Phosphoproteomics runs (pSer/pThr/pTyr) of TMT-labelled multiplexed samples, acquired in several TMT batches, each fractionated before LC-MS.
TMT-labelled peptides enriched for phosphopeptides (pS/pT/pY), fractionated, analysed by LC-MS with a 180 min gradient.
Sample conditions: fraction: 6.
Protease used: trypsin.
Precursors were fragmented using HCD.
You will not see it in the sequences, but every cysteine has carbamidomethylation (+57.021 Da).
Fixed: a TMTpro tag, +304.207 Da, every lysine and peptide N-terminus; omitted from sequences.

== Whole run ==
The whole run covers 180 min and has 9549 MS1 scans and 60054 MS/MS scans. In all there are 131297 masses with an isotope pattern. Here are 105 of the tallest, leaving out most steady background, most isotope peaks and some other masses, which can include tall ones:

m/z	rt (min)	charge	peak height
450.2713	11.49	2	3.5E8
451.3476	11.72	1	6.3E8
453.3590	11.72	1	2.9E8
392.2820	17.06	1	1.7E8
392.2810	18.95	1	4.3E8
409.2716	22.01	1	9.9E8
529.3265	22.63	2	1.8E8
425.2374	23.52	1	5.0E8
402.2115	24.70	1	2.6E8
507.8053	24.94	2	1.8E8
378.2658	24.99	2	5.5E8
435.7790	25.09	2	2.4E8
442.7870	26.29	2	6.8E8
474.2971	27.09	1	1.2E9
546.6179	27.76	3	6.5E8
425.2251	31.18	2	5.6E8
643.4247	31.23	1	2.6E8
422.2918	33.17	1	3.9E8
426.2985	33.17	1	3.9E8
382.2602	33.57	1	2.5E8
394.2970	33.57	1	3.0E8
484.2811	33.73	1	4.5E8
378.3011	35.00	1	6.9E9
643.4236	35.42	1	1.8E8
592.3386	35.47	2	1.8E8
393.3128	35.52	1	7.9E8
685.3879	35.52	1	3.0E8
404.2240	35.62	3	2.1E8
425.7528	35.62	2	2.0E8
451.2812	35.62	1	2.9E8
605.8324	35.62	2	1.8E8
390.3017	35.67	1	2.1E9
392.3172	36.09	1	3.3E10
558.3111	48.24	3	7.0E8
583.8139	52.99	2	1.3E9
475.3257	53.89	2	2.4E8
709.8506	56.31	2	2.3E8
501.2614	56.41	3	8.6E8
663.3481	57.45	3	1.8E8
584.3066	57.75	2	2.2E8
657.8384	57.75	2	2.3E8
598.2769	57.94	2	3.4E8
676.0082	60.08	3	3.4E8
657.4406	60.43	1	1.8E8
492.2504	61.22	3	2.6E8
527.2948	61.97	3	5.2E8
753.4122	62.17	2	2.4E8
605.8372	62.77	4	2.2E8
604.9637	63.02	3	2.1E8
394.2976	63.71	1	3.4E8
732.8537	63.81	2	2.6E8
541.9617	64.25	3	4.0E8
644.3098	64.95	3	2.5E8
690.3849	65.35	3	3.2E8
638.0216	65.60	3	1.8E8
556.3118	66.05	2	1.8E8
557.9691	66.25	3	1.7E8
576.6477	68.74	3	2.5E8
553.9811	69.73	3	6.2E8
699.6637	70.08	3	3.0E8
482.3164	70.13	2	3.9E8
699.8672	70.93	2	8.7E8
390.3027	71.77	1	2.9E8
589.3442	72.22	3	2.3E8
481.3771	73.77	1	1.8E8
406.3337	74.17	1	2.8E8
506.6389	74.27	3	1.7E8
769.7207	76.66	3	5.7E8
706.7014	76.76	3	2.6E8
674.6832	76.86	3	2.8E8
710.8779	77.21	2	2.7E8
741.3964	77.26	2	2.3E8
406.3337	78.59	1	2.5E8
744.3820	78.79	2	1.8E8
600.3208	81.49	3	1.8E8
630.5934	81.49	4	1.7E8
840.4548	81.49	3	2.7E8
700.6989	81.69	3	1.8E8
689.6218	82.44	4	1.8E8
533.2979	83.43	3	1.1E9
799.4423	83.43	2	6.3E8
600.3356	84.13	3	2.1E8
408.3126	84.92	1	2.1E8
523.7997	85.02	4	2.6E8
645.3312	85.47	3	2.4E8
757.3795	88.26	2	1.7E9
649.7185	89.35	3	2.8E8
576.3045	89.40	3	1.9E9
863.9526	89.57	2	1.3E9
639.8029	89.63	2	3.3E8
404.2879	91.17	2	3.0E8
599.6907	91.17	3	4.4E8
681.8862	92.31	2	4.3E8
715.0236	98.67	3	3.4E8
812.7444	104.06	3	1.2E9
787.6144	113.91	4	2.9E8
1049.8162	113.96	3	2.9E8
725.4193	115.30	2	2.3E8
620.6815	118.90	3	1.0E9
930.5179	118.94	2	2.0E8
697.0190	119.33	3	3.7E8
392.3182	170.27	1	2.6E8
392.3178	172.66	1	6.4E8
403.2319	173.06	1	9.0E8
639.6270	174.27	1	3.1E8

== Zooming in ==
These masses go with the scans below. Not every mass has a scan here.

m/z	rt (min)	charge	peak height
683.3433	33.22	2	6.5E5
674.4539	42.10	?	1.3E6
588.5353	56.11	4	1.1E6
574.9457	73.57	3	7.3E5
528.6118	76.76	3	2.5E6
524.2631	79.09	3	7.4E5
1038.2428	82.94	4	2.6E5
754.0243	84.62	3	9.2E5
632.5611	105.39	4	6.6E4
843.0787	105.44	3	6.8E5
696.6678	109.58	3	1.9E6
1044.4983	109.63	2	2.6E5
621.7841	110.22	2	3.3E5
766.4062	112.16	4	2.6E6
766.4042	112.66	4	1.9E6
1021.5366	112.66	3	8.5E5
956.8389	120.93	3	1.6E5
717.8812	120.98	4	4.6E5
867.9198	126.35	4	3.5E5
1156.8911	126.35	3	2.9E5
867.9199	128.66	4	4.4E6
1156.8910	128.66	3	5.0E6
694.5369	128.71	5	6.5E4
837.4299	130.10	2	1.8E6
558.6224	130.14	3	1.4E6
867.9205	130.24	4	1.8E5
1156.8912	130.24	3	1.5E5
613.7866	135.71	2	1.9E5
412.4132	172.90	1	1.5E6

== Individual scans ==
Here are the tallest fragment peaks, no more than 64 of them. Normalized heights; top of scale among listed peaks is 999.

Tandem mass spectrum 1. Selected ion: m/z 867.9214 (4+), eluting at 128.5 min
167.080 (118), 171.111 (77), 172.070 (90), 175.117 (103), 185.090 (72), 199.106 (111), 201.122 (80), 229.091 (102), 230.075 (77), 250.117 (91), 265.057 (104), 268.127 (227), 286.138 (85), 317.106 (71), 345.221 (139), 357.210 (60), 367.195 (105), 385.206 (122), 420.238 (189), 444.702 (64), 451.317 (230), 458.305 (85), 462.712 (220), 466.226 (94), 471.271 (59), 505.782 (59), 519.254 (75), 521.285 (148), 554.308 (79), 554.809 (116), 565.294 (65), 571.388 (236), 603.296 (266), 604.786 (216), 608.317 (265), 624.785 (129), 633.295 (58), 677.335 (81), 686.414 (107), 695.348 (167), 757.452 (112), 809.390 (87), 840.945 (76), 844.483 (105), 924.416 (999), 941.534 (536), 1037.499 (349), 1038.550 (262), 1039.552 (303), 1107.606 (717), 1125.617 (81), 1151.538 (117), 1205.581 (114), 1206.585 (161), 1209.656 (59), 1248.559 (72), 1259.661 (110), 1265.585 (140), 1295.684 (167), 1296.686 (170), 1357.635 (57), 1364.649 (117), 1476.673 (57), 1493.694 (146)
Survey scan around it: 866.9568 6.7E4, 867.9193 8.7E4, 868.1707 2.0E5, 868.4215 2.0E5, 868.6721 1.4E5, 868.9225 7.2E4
Best candidate: DTSSNDINGGVEPTPSTVSTPS(ph)PSADLLGLR (confidence 0.99)
Peaks accounted for: 167.080 -> int PS-H2O | 171.111 -> int LG | 172.070 -> int NG | 175.117 -> y1 | 185.090 -> int PS | 199.106 -> int PT | 201.122 -> int TV | 229.091 -> int NGG | 230.075 -> int ND | 265.057 -> int PS(ph) | 268.127 -> int GVE-H2O | 286.138 -> int GVE | 317.106 -> int SND | 345.221 -> y3 | 385.206 -> int PSTV | 420.238 -> b1 | 458.305 -> y4 | 471.271 -> y9 2+ | 505.782 -> y10-H3PO4 2+ | 521.285 -> b2 | 554.308 -> y11-H3PO4 2+ | 571.388 -> y5 | 603.296 -> y11 2+ | 608.317 -> b3 | 677.335 -> b4-H2O | 686.414 -> y6 | 695.348 -> b4 | 757.452 -> y7 | 809.390 -> b5 | 844.483 -> y8 | 924.416 -> b6 | 941.534 -> y9 | 1037.499 -> b7 | 1107.606 -> y11-H3PO4 | 1151.538 -> b8 | 1205.581 -> y11 | 1206.585 -> y11 isotope | 1248.559 -> b10-NH3 | 1265.585 -> b10 | 1295.684 -> y13-H3PO4 | 1296.686 -> y13-H3PO4 isotope | 1364.649 -> b11 | 1476.673 -> b12-NH3 | 1493.694 -> b12

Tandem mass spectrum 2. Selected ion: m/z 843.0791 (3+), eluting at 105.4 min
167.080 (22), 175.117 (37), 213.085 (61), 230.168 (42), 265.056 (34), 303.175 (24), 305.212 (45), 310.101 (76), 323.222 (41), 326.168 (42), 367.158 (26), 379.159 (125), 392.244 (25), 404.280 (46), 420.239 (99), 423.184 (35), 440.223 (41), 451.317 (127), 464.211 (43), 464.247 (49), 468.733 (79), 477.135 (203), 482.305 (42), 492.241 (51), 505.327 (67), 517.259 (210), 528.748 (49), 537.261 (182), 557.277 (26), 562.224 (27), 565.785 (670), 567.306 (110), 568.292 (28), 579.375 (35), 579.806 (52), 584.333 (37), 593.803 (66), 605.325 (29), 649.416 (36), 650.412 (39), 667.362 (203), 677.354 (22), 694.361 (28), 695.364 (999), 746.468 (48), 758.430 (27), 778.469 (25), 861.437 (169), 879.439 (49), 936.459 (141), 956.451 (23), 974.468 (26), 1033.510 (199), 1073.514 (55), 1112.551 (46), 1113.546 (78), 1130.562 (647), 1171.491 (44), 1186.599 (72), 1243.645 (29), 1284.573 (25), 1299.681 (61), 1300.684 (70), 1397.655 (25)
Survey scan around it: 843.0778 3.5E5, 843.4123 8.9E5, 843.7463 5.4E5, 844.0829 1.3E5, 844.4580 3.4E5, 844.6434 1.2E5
Best candidate: DFQPS(ph)PDLIPPGPDVQHQR (confidence 0.98)
Peaks accounted for: 175.117 -> y1 | 213.085 -> int PD | 265.056 -> int PS(ph) | 303.175 -> y2 | 305.212 -> cleaved tag | 326.168 -> int PDL | 367.158 -> int PGPD | 392.244 -> a1 | 420.239 -> b1 | 440.223 -> y7 2+ | 464.211 -> int PPGPD | 468.733 -> y8 2+ | 477.135 -> int PS(ph)PD | 517.259 -> y9 2+ | 557.277 -> y10-NH3 2+ | 565.785 -> y10 2+ | 567.306 -> b2 | 568.292 -> y4 | 667.362 -> y5 | 677.354 -> b3-H2O | 695.364 -> b3 | 861.437 -> b5-H3PO4 | 879.439 -> y7 | 936.459 -> y8 | 1033.510 -> y9 | 1073.514 -> b7-H3PO4 | 1112.551 -> y10-H2O | 1113.546 -> y10-NH3 | 1130.562 -> y10 | 1171.491 -> b7 | 1186.599 -> b8-H3PO4 | 1243.645 -> y11 | 1284.573 -> b8 | 1299.681 -> b9-H3PO4 | 1300.684 -> b9-H3PO4 isotope | 1397.655 -> b9

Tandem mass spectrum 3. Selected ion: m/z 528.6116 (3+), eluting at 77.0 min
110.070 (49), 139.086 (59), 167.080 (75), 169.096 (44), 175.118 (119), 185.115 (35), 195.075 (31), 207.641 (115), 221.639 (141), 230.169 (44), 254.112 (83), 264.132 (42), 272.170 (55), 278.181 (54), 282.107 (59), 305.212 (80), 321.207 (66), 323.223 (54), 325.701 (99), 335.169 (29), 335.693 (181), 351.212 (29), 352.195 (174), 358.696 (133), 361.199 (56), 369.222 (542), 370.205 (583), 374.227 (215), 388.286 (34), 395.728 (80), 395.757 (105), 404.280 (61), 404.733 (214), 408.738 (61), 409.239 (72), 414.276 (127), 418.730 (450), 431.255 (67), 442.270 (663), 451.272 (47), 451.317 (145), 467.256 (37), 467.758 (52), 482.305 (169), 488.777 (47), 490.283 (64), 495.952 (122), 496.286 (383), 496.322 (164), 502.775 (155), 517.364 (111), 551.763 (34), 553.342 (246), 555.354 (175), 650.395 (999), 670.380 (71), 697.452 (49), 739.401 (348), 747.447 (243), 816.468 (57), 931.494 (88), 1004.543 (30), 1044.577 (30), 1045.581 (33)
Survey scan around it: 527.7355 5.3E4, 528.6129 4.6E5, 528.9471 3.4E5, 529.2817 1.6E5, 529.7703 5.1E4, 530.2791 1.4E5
Best candidate: HLDS(ph)PPAIPPR (confidence 0.99)
Peaks accounted for: 110.070 -> immonium H | 169.096 -> int PA | 175.118 -> y1 | 185.115 -> y3 2+ | 221.639 -> b1 2+ | 272.170 -> y2 | 278.181 -> b2 2+ | 305.212 -> cleaved tag | 325.701 -> y6 2+ | 335.693 -> b3 2+ | 351.212 -> y3-H2O | 352.195 -> y3-NH3 | 369.222 -> y3 | 370.205 -> b4-H3PO4 2+ | 374.227 -> y7 2+ | 408.738 -> y8-H3PO4 2+ | 414.276 -> a1 | 418.730 -> b5-H3PO4 2+ | 442.270 -> b1 | 467.256 -> b6-H3PO4 2+ | 482.305 -> y4 | 495.952 -> p-H3PO4 3+ | 502.775 -> b7-H3PO4 2+ | 551.763 -> b7 2+ | 553.342 -> y5 | 555.354 -> b2 | 650.395 -> y6 | 670.380 -> b3 | 739.401 -> b4-H3PO4 | 747.447 -> y7 | 816.468 -> y8-H3PO4 | 931.494 -> y9-H3PO4 | 1004.543 -> b7-H3PO4 | 1044.577 -> y10-H3PO4 | 1045.581 -> y10-H3PO4 isotope

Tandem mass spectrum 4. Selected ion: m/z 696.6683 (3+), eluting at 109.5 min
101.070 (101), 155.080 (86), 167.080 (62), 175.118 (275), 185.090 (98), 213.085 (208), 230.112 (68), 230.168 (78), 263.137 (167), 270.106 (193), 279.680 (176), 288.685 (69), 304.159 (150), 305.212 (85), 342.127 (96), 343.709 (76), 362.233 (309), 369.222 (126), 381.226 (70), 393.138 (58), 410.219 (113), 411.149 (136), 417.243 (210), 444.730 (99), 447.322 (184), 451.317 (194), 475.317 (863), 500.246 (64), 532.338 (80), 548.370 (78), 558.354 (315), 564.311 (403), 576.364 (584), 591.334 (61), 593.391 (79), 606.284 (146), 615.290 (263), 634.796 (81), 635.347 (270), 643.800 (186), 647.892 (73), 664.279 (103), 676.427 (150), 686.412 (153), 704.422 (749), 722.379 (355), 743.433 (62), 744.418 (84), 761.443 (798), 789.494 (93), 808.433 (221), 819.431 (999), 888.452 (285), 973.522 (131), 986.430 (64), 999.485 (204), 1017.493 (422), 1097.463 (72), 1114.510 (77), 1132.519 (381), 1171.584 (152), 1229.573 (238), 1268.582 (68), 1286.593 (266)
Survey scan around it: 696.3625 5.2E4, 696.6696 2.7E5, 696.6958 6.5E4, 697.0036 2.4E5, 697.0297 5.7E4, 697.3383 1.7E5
Best candidate: GITQGPDES(ph)PSAFLER (confidence 0.99)
Peaks accounted for: 101.070 -> immonium Q | 155.080 -> int GP | 167.080 -> int PS-H2O | 175.118 -> y1 | 185.090 -> int PS | 213.085 -> int PD | 230.112 -> int TQ | 270.106 -> int GPD | 304.159 -> y2 | 305.212 -> cleaved tag | 342.127 -> int PDE | 362.233 -> b1 | 410.219 -> y7 2+ | 417.243 -> y3 | 444.730 -> y8-H3PO4 2+ | 447.322 -> a2 | 475.317 -> b2 | 548.370 -> a3 | 558.354 -> b3-H2O | 564.311 -> y4 | 576.364 -> b3 | 615.290 -> y11-H3PO4 2+ | 635.347 -> y5 | 643.800 -> y12-H3PO4 2+ | 664.279 -> y11 2+ | 676.427 -> a4 | 686.412 -> b4-H2O | 704.422 -> b4 | 722.379 -> y6 | 743.433 -> b5-H2O | 744.418 -> b5-NH3 | 761.443 -> b5 | 819.431 -> y7 | 888.452 -> y8-H3PO4 | 973.522 -> b7 | 986.430 -> y8 | 1017.493 -> y9-H3PO4 | 1097.463 -> y9-H2O | 1132.519 -> y10-H3PO4 | 1171.584 -> b9-H3PO4 | 1229.573 -> y11-H3PO4 | 1286.593 -> y12-H3PO4

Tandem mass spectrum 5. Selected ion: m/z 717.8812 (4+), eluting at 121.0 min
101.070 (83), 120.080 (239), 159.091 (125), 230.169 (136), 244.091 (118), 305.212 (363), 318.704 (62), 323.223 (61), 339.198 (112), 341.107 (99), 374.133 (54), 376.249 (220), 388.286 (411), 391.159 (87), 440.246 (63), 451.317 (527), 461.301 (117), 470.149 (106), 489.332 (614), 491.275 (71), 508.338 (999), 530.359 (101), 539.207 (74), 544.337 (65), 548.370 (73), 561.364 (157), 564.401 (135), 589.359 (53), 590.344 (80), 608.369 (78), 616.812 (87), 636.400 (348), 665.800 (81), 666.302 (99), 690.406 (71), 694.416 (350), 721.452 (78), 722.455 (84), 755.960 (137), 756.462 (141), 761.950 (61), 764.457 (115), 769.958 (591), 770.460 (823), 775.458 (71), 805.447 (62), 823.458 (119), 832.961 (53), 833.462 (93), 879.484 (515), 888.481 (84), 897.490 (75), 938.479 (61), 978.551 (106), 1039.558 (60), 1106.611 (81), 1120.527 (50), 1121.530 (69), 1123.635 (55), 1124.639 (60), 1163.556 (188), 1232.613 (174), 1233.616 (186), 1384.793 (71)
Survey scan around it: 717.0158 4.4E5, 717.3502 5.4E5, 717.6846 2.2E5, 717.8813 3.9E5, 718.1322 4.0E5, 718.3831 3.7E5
Best candidate: ALFQDVQKPS(ph)QDEWGK (confidence 0.99)
Peaks accounted for: 101.070 -> immonium Q | 120.080 -> immonium F | 159.091 -> immonium W | 244.091 -> int QD | 305.212 -> cleaved tag | 339.198 -> y3-NH3 2+ | 376.249 -> b1 | 391.159 -> int FQD | 451.317 -> y1 | 489.332 -> b2 | 508.338 -> y2 | 530.359 -> int KP | 561.364 -> int QK | 616.812 -> y8-H3PO4 2+ | 636.400 -> b3 | 665.800 -> y8 2+ | 666.302 -> y8 2+ isotope | 694.416 -> y3 | 764.457 -> b4 | 769.958 -> b8 2+ | 770.460 -> b8 2+ isotope | 775.458 -> int DVQK | 805.447 -> y4-H2O | 823.458 -> y4 | 832.961 -> y9-H3PO4 2+ | 833.462 -> y9-H3PO4 2+ isotope | 879.484 -> b5 | 938.479 -> y5 | 978.551 -> b6 | 1106.611 -> b7 | 1232.613 -> y8-H3PO4 | 1233.616 -> y8-H3PO4 isotope

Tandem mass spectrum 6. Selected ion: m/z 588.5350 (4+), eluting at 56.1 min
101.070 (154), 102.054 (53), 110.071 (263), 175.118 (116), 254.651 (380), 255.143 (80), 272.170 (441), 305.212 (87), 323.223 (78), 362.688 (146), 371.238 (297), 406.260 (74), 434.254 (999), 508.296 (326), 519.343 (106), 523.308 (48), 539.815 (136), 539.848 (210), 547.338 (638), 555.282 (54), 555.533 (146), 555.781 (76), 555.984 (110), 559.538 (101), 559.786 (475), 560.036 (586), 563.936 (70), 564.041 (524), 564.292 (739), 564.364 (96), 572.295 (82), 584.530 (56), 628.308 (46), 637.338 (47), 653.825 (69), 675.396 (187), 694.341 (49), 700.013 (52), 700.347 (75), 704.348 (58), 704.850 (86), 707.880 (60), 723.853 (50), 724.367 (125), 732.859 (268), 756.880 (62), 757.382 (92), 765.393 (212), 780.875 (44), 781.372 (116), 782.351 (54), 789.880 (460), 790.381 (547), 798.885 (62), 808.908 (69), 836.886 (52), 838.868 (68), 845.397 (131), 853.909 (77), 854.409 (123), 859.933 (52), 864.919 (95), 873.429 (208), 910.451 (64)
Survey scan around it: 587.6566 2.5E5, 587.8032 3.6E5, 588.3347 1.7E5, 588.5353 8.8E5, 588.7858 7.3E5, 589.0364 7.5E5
Best candidate: EIQNGTLRES(ph)DSEHVPR (confidence 0.80) / EIQNGT(ph)LRESDSEHVPR (confidence 0.15)
Peaks accounted for (first sequence): 101.070 -> immonium Q | 102.054 -> immonium E | 110.071 -> immonium H | 175.118 -> y1 | 254.651 -> y4 2+ | 255.143 -> y2-NH3 | 272.170 -> y2 | 305.212 -> cleaved tag | 362.688 -> y6 2+ | 371.238 -> y3 | 406.260 -> a1 | 434.254 -> b1 | 508.296 -> y4 | 519.343 -> a2 | 547.338 -> b2 | 564.041 -> p-H3PO4 4+ | 564.292 -> p-H3PO4 4+ isotope | 637.338 -> y5 | 653.825 -> y11-H3PO4 2+ | 675.396 -> b3 | 704.348 -> y12-H3PO4 2+ | 704.850 -> y12-H3PO4 2+ isotope | 707.880 -> b10-H3PO4 2+ | 724.367 -> y6 | 732.859 -> y13-H3PO4 2+ | 765.393 -> b11-H3PO4 2+ | 789.880 -> y14-H3PO4 2+ | 790.381 -> y14-H3PO4 2+ isotope | 808.908 -> b12-H3PO4 2+ | 838.868 -> y14 2+ | 853.909 -> y15-H3PO4 2+ | 854.409 -> y15-H3PO4 2+ isotope | 873.429 -> b13-H3PO4 2+ | 910.451 -> y16-H3PO4 2+

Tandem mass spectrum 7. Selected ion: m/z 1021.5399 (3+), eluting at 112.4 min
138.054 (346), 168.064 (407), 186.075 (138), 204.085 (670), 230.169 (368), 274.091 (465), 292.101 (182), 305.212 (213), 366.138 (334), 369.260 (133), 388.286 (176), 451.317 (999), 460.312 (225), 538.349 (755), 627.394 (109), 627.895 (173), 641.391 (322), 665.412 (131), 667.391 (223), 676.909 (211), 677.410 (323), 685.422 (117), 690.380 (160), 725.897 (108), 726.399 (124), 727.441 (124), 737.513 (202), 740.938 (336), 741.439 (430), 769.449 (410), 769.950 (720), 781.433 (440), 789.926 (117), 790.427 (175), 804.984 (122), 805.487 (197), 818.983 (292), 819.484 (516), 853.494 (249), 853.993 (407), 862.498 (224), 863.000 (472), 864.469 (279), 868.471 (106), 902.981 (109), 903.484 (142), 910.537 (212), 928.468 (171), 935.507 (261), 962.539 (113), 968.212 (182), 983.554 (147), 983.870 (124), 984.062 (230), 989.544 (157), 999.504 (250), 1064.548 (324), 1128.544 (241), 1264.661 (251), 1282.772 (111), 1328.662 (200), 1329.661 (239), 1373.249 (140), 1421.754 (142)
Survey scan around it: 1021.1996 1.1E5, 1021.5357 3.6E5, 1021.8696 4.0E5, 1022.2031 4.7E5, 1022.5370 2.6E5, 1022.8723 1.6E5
Best candidate: KLS(ph)ASGFAQGVSIEAM(ox)NESK (confidence 0.90) / KLSAS(ph)GFAQGVSIEAM(ox)NESK (confidence 0.10)
Peaks accounted for (first sequence): 305.212 -> cleaved tag | 369.260 -> b1 2+ | 451.317 -> y1 | 460.312 -> b3-H3PO4 2+ | 538.349 -> y2 | 641.391 -> b7-H3PO4 2+ | 667.391 -> y3 | 676.909 -> b8-H3PO4 2+ | 677.410 -> b8-H3PO4 2+ isotope | 690.380 -> b7 2+ | 725.897 -> b8 2+ | 726.399 -> b8 2+ isotope | 737.513 -> b1 | 740.938 -> b9-H3PO4 2+ | 741.439 -> b9-H3PO4 2+ isotope | 769.449 -> b10-H3PO4 2+ | 769.950 -> b10-H3PO4 2+ isotope | 781.433 -> y4 | 789.926 -> b9 2+ | 790.427 -> b9 2+ isotope | 818.983 -> b11-H3PO4 2+ | 819.484 -> b11-H3PO4 2+ isotope | 862.498 -> b12-H3PO4 2+ | 864.469 -> y5-CH4SO | 902.981 -> b12-NH3 2+ | 903.484 -> b12-NH3 2+ isotope | 928.468 -> y5 | 935.507 -> y6-CH4SO | 983.554 -> b14-H3PO4 2+ | 984.062 -> b14-H3PO4 2+ isotope | 999.504 -> y6 | 1064.548 -> y7-CH4SO | 1128.544 -> y7 | 1264.661 -> y9-CH4SO | 1328.662 -> y9 | 1329.661 -> y9 isotope

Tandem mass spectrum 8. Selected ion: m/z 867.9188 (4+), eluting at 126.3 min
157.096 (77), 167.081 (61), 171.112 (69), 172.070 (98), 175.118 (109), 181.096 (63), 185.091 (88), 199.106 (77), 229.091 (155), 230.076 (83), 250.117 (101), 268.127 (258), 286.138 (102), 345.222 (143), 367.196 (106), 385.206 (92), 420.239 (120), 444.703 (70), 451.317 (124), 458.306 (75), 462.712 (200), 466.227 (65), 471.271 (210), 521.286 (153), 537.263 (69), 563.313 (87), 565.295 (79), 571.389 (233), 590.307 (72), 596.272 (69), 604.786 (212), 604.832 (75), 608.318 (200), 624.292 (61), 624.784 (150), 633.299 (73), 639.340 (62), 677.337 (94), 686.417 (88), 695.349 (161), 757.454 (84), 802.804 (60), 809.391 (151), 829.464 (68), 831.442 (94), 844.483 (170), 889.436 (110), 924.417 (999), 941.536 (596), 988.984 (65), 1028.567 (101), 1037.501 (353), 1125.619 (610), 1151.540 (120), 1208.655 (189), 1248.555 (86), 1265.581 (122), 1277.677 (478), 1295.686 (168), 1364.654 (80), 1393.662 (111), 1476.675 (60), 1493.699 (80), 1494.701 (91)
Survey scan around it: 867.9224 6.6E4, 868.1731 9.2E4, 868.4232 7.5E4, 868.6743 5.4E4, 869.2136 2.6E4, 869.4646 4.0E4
The same precursor as scan 1, but 2 min earlier. A modification may sit on another residue here, which would move the fragments between the two sites. The peaks in common include that scan's y3, y4, y5, y6, y7, y8, y9 and y9 2+.
Best candidate: DTSSNDINGGVEPTPSTVST(ph)PSPSADLLGLR (confidence 0.98)
Peaks accounted for: 157.096 -> int GV | 167.081 -> int PS-H2O | 171.112 -> int LG | 172.070 -> int NG | 175.118 -> y1 | 181.096 -> int PT-H2O | 185.091 -> int PS | 199.106 -> int PT | 229.091 -> int NGG | 230.076 -> int ND | 268.127 -> int GVE-H2O | 286.138 -> int GVE | 345.222 -> y3 | 385.206 -> int PSTV | 420.239 -> b1 | 458.306 -> y4 | 471.271 -> y9 2+ | 521.286 -> b2 | 563.313 -> y11 2+ | 571.389 -> y5 | 590.307 -> b3-H2O | 604.832 -> y12-H3PO4 2+ | 608.318 -> b3 | 677.337 -> b4-H2O | 686.417 -> y6 | 695.349 -> b4 | 757.454 -> y7 | 809.391 -> b5 | 844.483 -> y8 | 889.436 -> y17 2+ | 924.417 -> b6 | 941.536 -> y9 | 1028.567 -> y10 | 1037.501 -> b7 | 1125.619 -> y11 | 1151.540 -> b8 | 1208.655 -> y12-H3PO4 | 1248.555 -> b10-NH3 | 1265.581 -> b10 | 1295.686 -> y13-H3PO4 | 1364.654 -> b11 | 1393.662 -> y13 | 1476.675 -> b12-NH3 | 1493.699 -> b12 | 1494.701 -> b12 isotope

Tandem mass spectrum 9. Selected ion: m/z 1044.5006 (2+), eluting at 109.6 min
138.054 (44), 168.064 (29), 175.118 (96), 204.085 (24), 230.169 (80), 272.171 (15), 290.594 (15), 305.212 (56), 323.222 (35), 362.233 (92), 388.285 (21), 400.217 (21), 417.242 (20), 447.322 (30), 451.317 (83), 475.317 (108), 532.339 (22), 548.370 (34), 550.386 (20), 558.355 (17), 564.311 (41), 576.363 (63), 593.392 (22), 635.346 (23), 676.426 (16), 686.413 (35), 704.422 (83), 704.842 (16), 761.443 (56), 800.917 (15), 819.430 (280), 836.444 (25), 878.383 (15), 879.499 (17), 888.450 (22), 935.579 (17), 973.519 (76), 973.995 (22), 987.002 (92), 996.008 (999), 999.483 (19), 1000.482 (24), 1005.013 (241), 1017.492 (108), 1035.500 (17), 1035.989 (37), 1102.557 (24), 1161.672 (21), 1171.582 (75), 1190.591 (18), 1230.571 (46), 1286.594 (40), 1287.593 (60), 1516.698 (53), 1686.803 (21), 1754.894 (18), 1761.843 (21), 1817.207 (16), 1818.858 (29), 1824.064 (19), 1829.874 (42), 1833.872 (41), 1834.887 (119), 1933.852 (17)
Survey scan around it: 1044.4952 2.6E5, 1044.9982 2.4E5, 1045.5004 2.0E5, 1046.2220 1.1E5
The same neutral mass as scan 4, in a different charge state and at about the same time. The peaks in common include that scan's b4, b5, b7, y1, y3, y4, y5 and y7.
Best candidate: GITQGPDES(ph)PSAFLER (confidence 0.99)
Peaks accounted for: 175.118 -> y1 | 305.212 -> cleaved tag | 362.233 -> b1 | 400.217 -> y3-NH3 | 417.242 -> y3 | 447.322 -> a2 | 475.317 -> b2 | 548.370 -> a3 | 558.355 -> b3-H2O | 564.311 -> y4 | 576.363 -> b3 | 635.346 -> y5 | 676.426 -> a4 | 686.413 -> b4-H2O | 704.422 -> b4 | 761.443 -> b5 | 819.430 -> y7 | 888.450 -> y8-H3PO4 | 973.519 -> b7 | 1017.492 -> y9-H3PO4 | 1035.989 -> p-NH3 2+ | 1102.557 -> b8 | 1171.582 -> b9-H3PO4 | 1286.594 -> y12-H3PO4 | 1287.593 -> y12-H3PO4 isotope

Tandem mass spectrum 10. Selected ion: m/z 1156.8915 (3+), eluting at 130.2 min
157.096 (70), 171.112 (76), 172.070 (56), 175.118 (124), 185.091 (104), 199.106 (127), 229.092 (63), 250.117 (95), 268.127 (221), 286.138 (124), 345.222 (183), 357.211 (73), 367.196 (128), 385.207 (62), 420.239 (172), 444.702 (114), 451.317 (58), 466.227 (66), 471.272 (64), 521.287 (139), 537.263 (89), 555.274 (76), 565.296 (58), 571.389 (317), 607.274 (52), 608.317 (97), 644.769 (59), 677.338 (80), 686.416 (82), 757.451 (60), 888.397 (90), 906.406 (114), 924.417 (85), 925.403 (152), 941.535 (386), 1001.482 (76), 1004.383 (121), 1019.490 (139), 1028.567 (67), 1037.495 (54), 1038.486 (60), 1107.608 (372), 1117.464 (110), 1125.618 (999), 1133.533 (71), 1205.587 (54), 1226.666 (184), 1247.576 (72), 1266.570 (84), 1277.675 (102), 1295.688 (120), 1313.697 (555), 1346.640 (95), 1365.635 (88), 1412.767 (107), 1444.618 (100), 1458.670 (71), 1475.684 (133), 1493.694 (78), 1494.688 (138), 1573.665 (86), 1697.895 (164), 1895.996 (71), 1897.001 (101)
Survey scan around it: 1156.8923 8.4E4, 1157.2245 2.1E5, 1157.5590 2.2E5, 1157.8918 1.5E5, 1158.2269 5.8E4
The same neutral mass as scan 1, in a different charge state, but 2 min later. A modification may sit on another residue here, which would move the fragments between the two sites. The peaks in common include that scan's b3, y1, y3, y5, y6, y7, y9 and y9 2+.
Best candidate: DTSS(ph)NDINGGVEPTPSTVSTPSPSADLLGLR (confidence 0.90)
Peaks accounted for: 157.096 -> int GV | 171.112 -> int LG | 172.070 -> int NG | 175.118 -> y1 | 185.091 -> int PS | 199.106 -> int PT | 229.092 -> int NGG | 268.127 -> int GVE-H2O | 286.138 -> int GVE | 345.222 -> y3 | 385.207 -> int PSTV | 420.239 -> b1 | 471.272 -> y9 2+ | 521.287 -> b2 | 571.389 -> y5 | 608.317 -> b3 | 677.338 -> b4-H3PO4 | 686.416 -> y6 | 757.451 -> y7 | 906.406 -> b6-H3PO4 | 941.535 -> y9 | 1004.383 -> b6 | 1019.490 -> b7-H3PO4 | 1028.567 -> y10 | 1107.608 -> y11-H2O | 1117.464 -> b7 | 1125.618 -> y11 | 1133.533 -> b8-H3PO4 | 1226.666 -> y12 | 1247.576 -> b10-H3PO4 | 1295.688 -> y13-H2O | 1313.697 -> y13 | 1346.640 -> b11-H3PO4 | 1412.767 -> y14 | 1444.618 -> b11 | 1475.684 -> b12-H3PO4 | 1573.665 -> b12 | 1697.895 -> y17 | 1895.996 -> y19 | 1897.001 -> y19 isotope

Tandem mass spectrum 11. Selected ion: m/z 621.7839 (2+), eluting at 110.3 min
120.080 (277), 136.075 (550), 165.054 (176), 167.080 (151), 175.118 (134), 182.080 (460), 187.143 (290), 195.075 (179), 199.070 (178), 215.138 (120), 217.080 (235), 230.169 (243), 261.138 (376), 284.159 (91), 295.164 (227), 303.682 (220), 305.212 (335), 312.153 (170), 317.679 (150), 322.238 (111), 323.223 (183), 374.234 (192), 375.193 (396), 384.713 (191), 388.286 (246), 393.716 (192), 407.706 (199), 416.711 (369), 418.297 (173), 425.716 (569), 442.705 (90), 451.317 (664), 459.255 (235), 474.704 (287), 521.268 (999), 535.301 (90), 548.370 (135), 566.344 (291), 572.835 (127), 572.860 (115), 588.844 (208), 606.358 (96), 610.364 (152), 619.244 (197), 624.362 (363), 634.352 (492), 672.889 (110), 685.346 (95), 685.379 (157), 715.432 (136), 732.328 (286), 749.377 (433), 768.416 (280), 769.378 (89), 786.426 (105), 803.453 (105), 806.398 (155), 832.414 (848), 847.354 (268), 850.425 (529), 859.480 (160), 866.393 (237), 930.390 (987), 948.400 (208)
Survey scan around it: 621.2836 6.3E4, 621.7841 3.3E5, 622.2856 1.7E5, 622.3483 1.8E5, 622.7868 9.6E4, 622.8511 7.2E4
Best candidate: S(ph)M(ox)LDTLY (confidence 0.99)
Peaks accounted for: 136.075 -> immonium Y | 182.080 -> y1 | 295.164 -> y2 | 305.212 -> cleaved tag | 521.268 -> b2-H3PO4 | 619.244 -> b2 | 634.352 -> b3-H3PO4 | 732.328 -> b3 | 749.377 -> b4-H3PO4 | 847.354 -> b4 | 850.425 -> b5-H3PO4 | 930.390 -> b5-H2O | 948.400 -> b5

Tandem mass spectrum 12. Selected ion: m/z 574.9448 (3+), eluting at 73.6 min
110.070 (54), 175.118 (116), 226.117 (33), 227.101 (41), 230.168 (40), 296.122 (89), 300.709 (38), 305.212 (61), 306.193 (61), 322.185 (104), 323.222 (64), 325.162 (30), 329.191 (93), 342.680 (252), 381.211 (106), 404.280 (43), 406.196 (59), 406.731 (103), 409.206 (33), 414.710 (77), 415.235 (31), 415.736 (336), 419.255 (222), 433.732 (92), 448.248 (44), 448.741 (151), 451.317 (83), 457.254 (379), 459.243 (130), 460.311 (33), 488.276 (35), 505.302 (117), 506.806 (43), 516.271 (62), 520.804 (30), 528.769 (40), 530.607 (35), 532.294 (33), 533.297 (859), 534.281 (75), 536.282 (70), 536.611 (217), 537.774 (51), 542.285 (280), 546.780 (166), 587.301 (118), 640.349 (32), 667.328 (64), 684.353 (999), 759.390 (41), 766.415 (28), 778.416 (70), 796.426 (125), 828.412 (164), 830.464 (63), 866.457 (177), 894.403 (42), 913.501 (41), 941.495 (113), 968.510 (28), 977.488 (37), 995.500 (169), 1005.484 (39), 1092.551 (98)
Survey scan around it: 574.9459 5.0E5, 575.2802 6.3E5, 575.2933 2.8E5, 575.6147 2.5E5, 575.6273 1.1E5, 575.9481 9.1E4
Best candidate: NNPES(ph)LPQHFR (confidence 0.99)
Peaks accounted for: 110.070 -> immonium H | 175.118 -> y1 | 226.117 -> int PQ | 227.101 -> int PE | 305.212 -> cleaved tag | 322.185 -> y2 | 342.680 -> y5 2+ | 419.255 -> b1 | 433.732 -> y7-H3PO4 2+ | 459.243 -> y3 | 505.302 -> a2 | 516.271 -> b2-NH3 | 533.297 -> b2 | 542.285 -> p-H3PO4 3+ | 546.780 -> y9-H3PO4 2+ | 587.301 -> y4 | 667.328 -> y5-NH3 | 684.353 -> y5 | 759.390 -> b4 | 828.412 -> b5-H3PO4 | 866.457 -> y7-H3PO4 | 941.495 -> b6-H3PO4 | 995.500 -> y8-H3PO4 | 1092.551 -> y9-H3PO4

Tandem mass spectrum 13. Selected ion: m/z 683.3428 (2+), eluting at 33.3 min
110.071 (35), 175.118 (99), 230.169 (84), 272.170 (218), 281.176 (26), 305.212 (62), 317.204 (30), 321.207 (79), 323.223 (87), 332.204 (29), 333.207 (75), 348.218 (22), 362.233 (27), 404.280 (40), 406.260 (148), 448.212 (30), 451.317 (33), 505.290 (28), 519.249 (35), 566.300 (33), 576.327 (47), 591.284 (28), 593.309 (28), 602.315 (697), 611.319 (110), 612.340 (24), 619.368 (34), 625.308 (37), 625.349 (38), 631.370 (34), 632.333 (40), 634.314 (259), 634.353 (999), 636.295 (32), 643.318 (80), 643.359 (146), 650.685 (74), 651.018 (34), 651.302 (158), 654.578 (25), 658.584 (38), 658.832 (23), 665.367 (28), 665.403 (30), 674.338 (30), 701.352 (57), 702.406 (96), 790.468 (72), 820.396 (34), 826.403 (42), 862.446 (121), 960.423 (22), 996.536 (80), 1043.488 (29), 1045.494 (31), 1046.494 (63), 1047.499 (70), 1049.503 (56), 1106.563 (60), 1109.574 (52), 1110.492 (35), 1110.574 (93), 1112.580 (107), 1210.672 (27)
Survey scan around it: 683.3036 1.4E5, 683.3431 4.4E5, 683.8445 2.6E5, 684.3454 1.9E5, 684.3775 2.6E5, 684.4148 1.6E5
Best candidate: TPQAPQS(ph)PR (confidence 0.99)
Peaks accounted for: 175.118 -> y1 | 272.170 -> y2 | 305.212 -> cleaved tag | 406.260 -> b1 | 566.300 -> y5-H3PO4 | 631.370 -> b3 | 634.353 -> p-H3PO4 2+ | 674.338 -> p-H2O 2+ | 702.406 -> b4 | 862.446 -> y8-H3PO4 | 960.423 -> y8 | 996.536 -> b7-H3PO4

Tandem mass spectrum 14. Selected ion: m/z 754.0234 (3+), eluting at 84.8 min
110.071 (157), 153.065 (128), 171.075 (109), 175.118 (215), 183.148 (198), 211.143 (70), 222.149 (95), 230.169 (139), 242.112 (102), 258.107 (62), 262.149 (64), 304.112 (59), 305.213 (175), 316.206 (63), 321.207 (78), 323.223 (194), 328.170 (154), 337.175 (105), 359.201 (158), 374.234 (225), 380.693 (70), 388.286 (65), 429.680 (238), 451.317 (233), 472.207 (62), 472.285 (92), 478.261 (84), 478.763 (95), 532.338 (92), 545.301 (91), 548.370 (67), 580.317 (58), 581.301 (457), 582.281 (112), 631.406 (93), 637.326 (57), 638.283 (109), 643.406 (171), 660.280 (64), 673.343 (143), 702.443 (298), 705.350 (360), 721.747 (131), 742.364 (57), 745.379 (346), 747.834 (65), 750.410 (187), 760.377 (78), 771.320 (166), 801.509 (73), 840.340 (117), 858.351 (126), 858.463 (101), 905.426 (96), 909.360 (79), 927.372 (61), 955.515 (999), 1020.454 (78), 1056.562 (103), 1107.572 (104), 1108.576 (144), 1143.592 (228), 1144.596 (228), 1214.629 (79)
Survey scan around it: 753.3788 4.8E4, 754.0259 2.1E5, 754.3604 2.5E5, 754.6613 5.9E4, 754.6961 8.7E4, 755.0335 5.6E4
Best candidate: S(ph)PSDSSTASTPIAEQIER (confidence 0.99)
Peaks accounted for: 175.118 -> y1 | 305.213 -> cleaved tag | 472.207 -> b1 | 478.261 -> y8 2+ | 478.763 -> y8 2+ isotope | 545.301 -> y4 | 638.283 -> b3-H2O | 673.343 -> b4-H3PO4 | 745.379 -> y6 | 760.377 -> b5-H3PO4 | 771.320 -> b4 | 840.340 -> b5-H2O | 858.351 -> b5 | 858.463 -> y7 | 927.372 -> b6-H2O | 955.515 -> y8 | 1056.562 -> y9 | 1143.592 -> y10 | 1144.596 -> y10 isotope | 1214.629 -> y11

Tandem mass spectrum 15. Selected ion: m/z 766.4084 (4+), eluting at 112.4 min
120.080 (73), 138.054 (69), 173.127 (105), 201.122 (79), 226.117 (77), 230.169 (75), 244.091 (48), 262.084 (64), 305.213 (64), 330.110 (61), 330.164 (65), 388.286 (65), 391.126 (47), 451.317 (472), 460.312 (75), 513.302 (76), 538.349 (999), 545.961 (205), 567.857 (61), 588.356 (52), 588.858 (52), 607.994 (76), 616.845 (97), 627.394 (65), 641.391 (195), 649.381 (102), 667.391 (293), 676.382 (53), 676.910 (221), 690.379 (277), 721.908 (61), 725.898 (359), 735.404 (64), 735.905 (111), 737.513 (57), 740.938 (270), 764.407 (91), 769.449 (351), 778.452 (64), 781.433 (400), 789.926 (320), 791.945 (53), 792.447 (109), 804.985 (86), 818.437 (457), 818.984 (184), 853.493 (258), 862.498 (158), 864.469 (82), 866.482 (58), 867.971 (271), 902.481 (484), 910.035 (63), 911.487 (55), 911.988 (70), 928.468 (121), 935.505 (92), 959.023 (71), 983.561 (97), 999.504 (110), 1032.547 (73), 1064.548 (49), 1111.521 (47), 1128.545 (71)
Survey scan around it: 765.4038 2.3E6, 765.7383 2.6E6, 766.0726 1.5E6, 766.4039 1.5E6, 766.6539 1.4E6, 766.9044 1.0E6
Same neutral mass as scan 7, in a different charge state and at about the same time. The peaks in common include that scan's b9 2+, y1, y2, y3, y4, y5, y6 and y7.
Best candidate: KLS(ph)ASGFAQGVSIEAM(ox)NESK (confidence 0.80) / KLSAS(ph)GFAQGVSIEAM(ox)NESK (confidence 0.05)
Peaks accounted for (first sequence): 120.080 -> immonium F | 173.127 -> int SI-CO | 201.122 -> int SI | 244.091 -> int NE | 262.084 -> int M(ox)N | 305.213 -> cleaved tag | 330.164 -> int SIE | 391.126 -> int M(ox)NE | 451.317 -> y1 | 460.312 -> b3-H3PO4 2+ | 538.349 -> y2 | 567.857 -> b6-H3PO4 2+ | 616.845 -> b6 2+ | 641.391 -> b7-H3PO4 2+ | 649.381 -> y3-H2O | 667.391 -> y3 | 676.910 -> b8-H3PO4 2+ | 690.379 -> b7 2+ | 725.898 -> b8 2+ | 737.513 -> b1 | 740.938 -> b9-H3PO4 2+ | 764.407 -> y4-NH3 | 769.449 -> b10-H3PO4 2+ | 781.433 -> y4 | 789.926 -> b9 2+ | 818.437 -> b10 2+ | 818.984 -> b11-H3PO4 2+ | 862.498 -> b12-H3PO4 2+ | 864.469 -> y5-CH4SO | 867.971 -> b11 2+ | 902.481 -> b12-H2O 2+ | 911.487 -> b12 2+ | 911.988 -> b12 2+ isotope | 928.468 -> y5 | 935.505 -> y6-CH4SO | 959.023 -> b13-H2O 2+ | 983.561 -> b14-H3PO4 2+ | 999.504 -> y6 | 1032.547 -> b14 2+ | 1064.548 -> y7-CH4SO | 1111.521 -> y7-NH3 | 1128.545 -> y7

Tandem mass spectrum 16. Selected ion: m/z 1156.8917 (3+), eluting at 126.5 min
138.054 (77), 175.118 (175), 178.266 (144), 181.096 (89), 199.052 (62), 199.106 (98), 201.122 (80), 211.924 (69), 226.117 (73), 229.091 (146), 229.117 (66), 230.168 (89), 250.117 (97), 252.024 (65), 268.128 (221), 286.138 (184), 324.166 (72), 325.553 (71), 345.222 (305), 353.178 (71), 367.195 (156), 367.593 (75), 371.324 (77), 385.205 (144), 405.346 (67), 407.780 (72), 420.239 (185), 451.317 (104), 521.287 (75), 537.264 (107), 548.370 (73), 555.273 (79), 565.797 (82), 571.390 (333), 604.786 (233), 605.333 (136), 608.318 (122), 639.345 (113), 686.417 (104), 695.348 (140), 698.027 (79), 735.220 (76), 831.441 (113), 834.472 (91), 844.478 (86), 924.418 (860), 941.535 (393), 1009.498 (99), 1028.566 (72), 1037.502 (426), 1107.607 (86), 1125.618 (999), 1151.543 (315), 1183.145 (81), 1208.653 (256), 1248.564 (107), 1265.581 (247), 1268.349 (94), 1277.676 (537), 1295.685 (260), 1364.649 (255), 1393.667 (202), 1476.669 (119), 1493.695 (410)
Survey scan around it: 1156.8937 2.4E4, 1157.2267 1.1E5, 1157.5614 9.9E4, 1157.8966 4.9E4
Same precursor as scan 10, but 4 min earlier. A modification may sit on another residue here, which would move the fragments between the two sites. Recurring here: that scan's b3, y1, y3, y5, y6, y9, y10 and y11.
Best candidate: DTSSNDINGGVEPTPSTVST(ph)PSPSADLLGLR (confidence 0.90) / DTSSNDINGGVEPTPSTVS(ph)TPSPSADLLGLR (confidence 0.05)
Peaks accounted for (first sequence): 175.118 -> y1 | 181.096 -> int PT-H2O | 199.106 -> int PT | 201.122 -> int TV | 229.091 -> int NGG | 229.117 -> int DI | 268.128 -> int GVE-H2O | 286.138 -> int GVE | 345.222 -> y3 | 385.205 -> int PSTV | 420.239 -> b1 | 521.287 -> b2 | 571.390 -> y5 | 608.318 -> b3 | 686.417 -> y6 | 695.348 -> b4 | 844.478 -> y8 | 924.418 -> b6 | 941.535 -> y9 | 1028.566 -> y10 | 1037.502 -> b7 | 1107.607 -> y11-H2O | 1125.618 -> y11 | 1151.543 -> b8 | 1208.653 -> y12-H3PO4 | 1248.564 -> b10-NH3 | 1265.581 -> b10 | 1295.685 -> y13-H3PO4 | 1364.649 -> b11 | 1393.667 -> y13 | 1476.669 -> b12-NH3 | 1493.695 -> b12

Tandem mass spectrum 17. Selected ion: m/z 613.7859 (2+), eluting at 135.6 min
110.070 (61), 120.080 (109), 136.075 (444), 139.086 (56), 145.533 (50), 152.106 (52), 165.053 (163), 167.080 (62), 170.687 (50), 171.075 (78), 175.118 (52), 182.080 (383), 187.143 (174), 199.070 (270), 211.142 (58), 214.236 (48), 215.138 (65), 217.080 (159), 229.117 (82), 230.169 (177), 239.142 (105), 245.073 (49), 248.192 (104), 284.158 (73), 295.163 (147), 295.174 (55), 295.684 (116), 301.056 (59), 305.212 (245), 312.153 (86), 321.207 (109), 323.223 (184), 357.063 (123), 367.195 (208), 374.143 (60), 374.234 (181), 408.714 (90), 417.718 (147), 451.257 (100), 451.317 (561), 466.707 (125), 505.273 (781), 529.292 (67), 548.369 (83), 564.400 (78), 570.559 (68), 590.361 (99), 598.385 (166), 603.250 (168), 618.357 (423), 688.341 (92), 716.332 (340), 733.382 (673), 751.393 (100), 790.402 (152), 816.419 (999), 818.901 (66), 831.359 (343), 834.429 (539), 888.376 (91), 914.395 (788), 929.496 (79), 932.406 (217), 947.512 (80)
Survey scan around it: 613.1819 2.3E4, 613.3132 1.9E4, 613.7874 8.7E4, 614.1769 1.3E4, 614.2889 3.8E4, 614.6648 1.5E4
Compared with scan 11, this peptide measures about 16.00 Da lighter. Shared peaks include scan 11's y1 and y2. Shifted by that mass: that scan's b2 to 603.250, b3 to 716.332, b4 to 831.359, b5 to 932.406.
Best candidate: S(ph)MLDTLY (confidence 0.99)
Peaks accounted for: 136.075 -> immonium Y | 182.080 -> y1 | 187.143 -> int TL-CO | 199.070 -> int DT-H2O | 215.138 -> int TL | 217.080 -> int DT | 229.117 -> int LD | 295.163 -> y2 | 305.212 -> cleaved tag | 505.273 -> b2-H3PO4 | 603.250 -> b2 | 618.357 -> b3-H3PO4 | 688.341 -> a3 | 716.332 -> b3 | 733.382 -> b4-H3PO4 | 831.359 -> b4 | 834.429 -> b5-H3PO4 | 914.395 -> b5-H2O | 932.406 -> b5 | 947.512 -> b6-H3PO4

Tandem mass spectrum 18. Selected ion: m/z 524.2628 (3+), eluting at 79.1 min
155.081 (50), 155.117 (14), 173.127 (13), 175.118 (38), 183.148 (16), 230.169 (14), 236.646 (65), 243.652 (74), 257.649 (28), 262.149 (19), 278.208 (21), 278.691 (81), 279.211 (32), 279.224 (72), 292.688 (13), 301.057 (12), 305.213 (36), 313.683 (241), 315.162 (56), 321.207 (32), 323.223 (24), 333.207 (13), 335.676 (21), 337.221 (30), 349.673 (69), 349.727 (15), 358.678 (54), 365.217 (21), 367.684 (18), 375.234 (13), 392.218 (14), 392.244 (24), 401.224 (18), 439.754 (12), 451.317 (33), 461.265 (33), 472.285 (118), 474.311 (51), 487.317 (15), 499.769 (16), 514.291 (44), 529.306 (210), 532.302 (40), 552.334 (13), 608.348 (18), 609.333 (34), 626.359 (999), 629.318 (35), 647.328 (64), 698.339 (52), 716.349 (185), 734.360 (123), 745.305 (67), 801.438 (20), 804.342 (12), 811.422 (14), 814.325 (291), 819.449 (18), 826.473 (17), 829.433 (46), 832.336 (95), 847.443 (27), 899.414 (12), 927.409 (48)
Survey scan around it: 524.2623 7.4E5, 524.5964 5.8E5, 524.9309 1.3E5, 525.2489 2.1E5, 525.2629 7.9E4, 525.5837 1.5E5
Best candidate: SS(ph)ADSLPGPISR (confidence 0.95)
Peaks accounted for: 155.081 -> int PG | 175.118 -> y1 | 236.646 -> y4 2+ | 262.149 -> y2 | 305.213 -> cleaved tag | 313.683 -> y6 2+ | 365.217 -> int LPGP | 375.234 -> y3 | 392.244 -> b1 | 461.265 -> b2-H3PO4 | 472.285 -> y4 | 529.306 -> y5 | 532.302 -> b3-H3PO4 | 608.348 -> y6-H2O | 609.333 -> y6-NH3 | 626.359 -> y6 | 647.328 -> b4-H3PO4 | 734.360 -> b5-H3PO4 | 745.305 -> b4 | 804.342 -> a5 | 814.325 -> b5-H2O | 826.473 -> y8 | 832.336 -> b5 | 847.443 -> b6-H3PO4 | 927.409 -> b6-H2O

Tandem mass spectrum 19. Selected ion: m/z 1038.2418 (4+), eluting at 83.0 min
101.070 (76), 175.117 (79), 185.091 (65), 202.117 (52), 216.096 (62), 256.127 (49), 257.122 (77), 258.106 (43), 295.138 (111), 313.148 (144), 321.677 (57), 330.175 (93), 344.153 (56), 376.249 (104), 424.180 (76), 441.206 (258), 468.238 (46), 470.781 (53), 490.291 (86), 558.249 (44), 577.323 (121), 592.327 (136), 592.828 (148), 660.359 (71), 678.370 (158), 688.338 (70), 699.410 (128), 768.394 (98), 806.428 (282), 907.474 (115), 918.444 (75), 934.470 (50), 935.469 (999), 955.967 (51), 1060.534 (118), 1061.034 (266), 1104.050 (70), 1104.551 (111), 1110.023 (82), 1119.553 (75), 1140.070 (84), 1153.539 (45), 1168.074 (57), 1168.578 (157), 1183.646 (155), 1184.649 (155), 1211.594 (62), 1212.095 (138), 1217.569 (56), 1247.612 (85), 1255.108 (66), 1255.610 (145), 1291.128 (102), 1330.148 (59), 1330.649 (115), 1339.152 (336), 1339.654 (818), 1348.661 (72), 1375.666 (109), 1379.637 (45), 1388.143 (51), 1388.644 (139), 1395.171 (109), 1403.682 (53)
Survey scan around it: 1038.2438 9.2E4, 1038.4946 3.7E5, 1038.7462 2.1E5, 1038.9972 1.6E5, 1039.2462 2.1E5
Best candidate: no peptide assigned

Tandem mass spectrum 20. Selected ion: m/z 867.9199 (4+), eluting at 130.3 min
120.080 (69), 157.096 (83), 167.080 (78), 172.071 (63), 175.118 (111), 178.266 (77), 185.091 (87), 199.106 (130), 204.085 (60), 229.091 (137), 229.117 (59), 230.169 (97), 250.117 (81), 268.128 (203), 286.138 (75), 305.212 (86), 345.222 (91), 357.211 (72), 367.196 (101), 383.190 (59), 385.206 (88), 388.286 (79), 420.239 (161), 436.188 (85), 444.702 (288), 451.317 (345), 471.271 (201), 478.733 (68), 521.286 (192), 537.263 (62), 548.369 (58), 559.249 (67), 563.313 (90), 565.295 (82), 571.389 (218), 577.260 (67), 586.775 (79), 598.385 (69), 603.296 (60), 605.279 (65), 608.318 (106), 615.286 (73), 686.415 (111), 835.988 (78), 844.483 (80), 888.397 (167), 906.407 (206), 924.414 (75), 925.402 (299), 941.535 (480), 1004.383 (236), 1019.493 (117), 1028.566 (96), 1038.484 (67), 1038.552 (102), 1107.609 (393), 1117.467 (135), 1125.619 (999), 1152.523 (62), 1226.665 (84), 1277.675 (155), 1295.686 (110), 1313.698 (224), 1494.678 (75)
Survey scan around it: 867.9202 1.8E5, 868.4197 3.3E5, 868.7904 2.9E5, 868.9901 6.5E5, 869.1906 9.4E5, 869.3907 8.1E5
The same neutral mass as scan 10, at another charge and at about the same time. The peaks in common include that scan's y5, y6, y9, y9 2+, y10, y11, y12 and y13.
Best candidate: DTSS(ph)NDINGGVEPTPSTVSTPSPSADLLGLR (confidence 0.90) / DTS(ph)SNDINGGVEPTPSTVSTPSPSADLLGLR (confidence 0.05)
Peaks accounted for (first sequence): 157.096 -> int GV | 167.080 -> int PS-H2O | 172.071 -> int NG | 175.118 -> y1 | 185.091 -> int PS | 199.106 -> int PT | 229.091 -> int NGG | 229.117 -> int DI | 268.128 -> int GVE-H2O | 286.138 -> int GVE | 305.212 -> cleaved tag | 345.222 -> y3 | 383.190 -> int GVEP | 385.206 -> int PSTV | 420.239 -> b1 | 471.271 -> y9 2+ | 521.286 -> b2 | 563.313 -> y11 2+ | 571.389 -> y5 | 608.318 -> b3 | 686.415 -> y6 | 844.483 -> y8 | 906.407 -> b6-H3PO4 | 941.535 -> y9 | 1004.383 -> b6 | 1019.493 -> b7-H3PO4 | 1028.566 -> y10 | 1107.609 -> y11-H2O | 1117.467 -> b7 | 1125.619 -> y11 | 1226.665 -> y12 | 1295.686 -> y13-H2O | 1313.698 -> y13

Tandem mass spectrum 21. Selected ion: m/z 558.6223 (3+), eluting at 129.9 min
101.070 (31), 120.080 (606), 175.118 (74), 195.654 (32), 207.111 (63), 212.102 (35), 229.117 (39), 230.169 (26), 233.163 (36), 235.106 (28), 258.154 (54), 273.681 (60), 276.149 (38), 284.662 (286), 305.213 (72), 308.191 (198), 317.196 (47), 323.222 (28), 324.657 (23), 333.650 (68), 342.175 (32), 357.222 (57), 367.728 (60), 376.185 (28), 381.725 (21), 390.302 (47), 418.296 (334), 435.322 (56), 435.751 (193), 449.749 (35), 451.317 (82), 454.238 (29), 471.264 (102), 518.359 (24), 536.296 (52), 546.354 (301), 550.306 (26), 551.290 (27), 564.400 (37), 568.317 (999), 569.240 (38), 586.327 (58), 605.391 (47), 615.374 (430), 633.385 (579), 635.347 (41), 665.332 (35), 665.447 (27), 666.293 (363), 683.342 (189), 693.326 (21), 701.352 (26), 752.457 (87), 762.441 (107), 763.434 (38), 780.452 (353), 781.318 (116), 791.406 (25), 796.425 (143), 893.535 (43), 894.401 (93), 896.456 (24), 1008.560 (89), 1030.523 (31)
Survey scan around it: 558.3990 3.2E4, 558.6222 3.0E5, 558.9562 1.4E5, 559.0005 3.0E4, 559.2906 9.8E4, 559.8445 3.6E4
Best candidate: LQSFLDPNVT(ph)R (confidence 0.99)
Peaks accounted for: 101.070 -> immonium Q | 120.080 -> immonium F | 175.118 -> y1 | 207.111 -> int SF-CO | 212.102 -> int PN | 229.117 -> int LD | 235.106 -> int SF | 258.154 -> y2-H3PO4 | 284.662 -> y5-H3PO4 2+ | 305.213 -> cleaved tag | 333.650 -> y5 2+ | 342.175 -> y6-H3PO4 2+ | 357.222 -> y3-H3PO4 | 376.185 -> int FLD | 390.302 -> a1 | 418.296 -> b1 | 471.264 -> y4-H3PO4 | 518.359 -> a2 | 546.354 -> b2 | 568.317 -> y5-H3PO4 | 569.240 -> y4 | 605.391 -> a3 | 615.374 -> b3-H2O | 633.385 -> b3 | 666.293 -> y5 | 683.342 -> y6-H3PO4 | 752.457 -> a4 | 762.441 -> b4-H2O | 780.452 -> b4 | 781.318 -> y6 | 796.425 -> y7-H3PO4 | 893.535 -> b5 | 894.401 -> y7 | 1008.560 -> b6 | 1030.523 -> y9-H3PO4

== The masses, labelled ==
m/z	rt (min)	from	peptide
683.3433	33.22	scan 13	TPQAPQS(ph)PR
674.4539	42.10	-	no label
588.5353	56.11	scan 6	EIQNGTLRES(ph)DSEHVPR (site uncertain)
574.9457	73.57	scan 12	NNPES(ph)LPQHFR
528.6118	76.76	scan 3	HLDS(ph)PPAIPPR
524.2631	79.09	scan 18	SS(ph)ADSLPGPISR
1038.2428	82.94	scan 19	no label
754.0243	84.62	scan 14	S(ph)PSDSSTASTPIAEQIER
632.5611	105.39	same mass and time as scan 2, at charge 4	DFQPS(ph)PDLIPPGPDVQHQR
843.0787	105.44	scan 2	DFQPS(ph)PDLIPPGPDVQHQR
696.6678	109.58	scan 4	GITQGPDES(ph)PSAFLER
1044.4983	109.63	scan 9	GITQGPDES(ph)PSAFLER
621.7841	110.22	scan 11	S(ph)M(ox)LDTLY
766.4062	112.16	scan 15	KLS(ph)ASGFAQGVSIEAM(ox)NESK (site uncertain)
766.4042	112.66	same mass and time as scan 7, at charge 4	KLS(ph)ASGFAQGVSIEAM(ox)NESK (site uncertain)
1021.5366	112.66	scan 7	KLS(ph)ASGFAQGVSIEAM(ox)NESK (site uncertain)
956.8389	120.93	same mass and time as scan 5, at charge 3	ALFQDVQKPS(ph)QDEWGK
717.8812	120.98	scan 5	ALFQDVQKPS(ph)QDEWGK
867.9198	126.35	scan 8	DTSSNDINGGVEPTPSTVST(ph)PSPSADLLGLR
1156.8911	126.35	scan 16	DTSSNDINGGVEPTPSTVST(ph)PSPSADLLGLR (site uncertain)
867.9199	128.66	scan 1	DTSSNDINGGVEPTPSTVSTPS(ph)PSADLLGLR
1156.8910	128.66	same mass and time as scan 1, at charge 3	DTSSNDINGGVEPTPSTVSTPS(ph)PSADLLGLR
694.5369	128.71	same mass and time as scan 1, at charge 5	DTSSNDINGGVEPTPSTVSTPS(ph)PSADLLGLR
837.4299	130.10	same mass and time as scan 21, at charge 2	LQSFLDPNVT(ph)R
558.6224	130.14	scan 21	LQSFLDPNVT(ph)R
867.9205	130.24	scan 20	DTSS(ph)NDINGGVEPTPSTVSTPSPSADLLGLR (site uncertain)
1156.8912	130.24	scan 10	DTSS(ph)NDINGGVEPTPSTVSTPSPSADLLGLR
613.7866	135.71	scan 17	S(ph)MLDTLY
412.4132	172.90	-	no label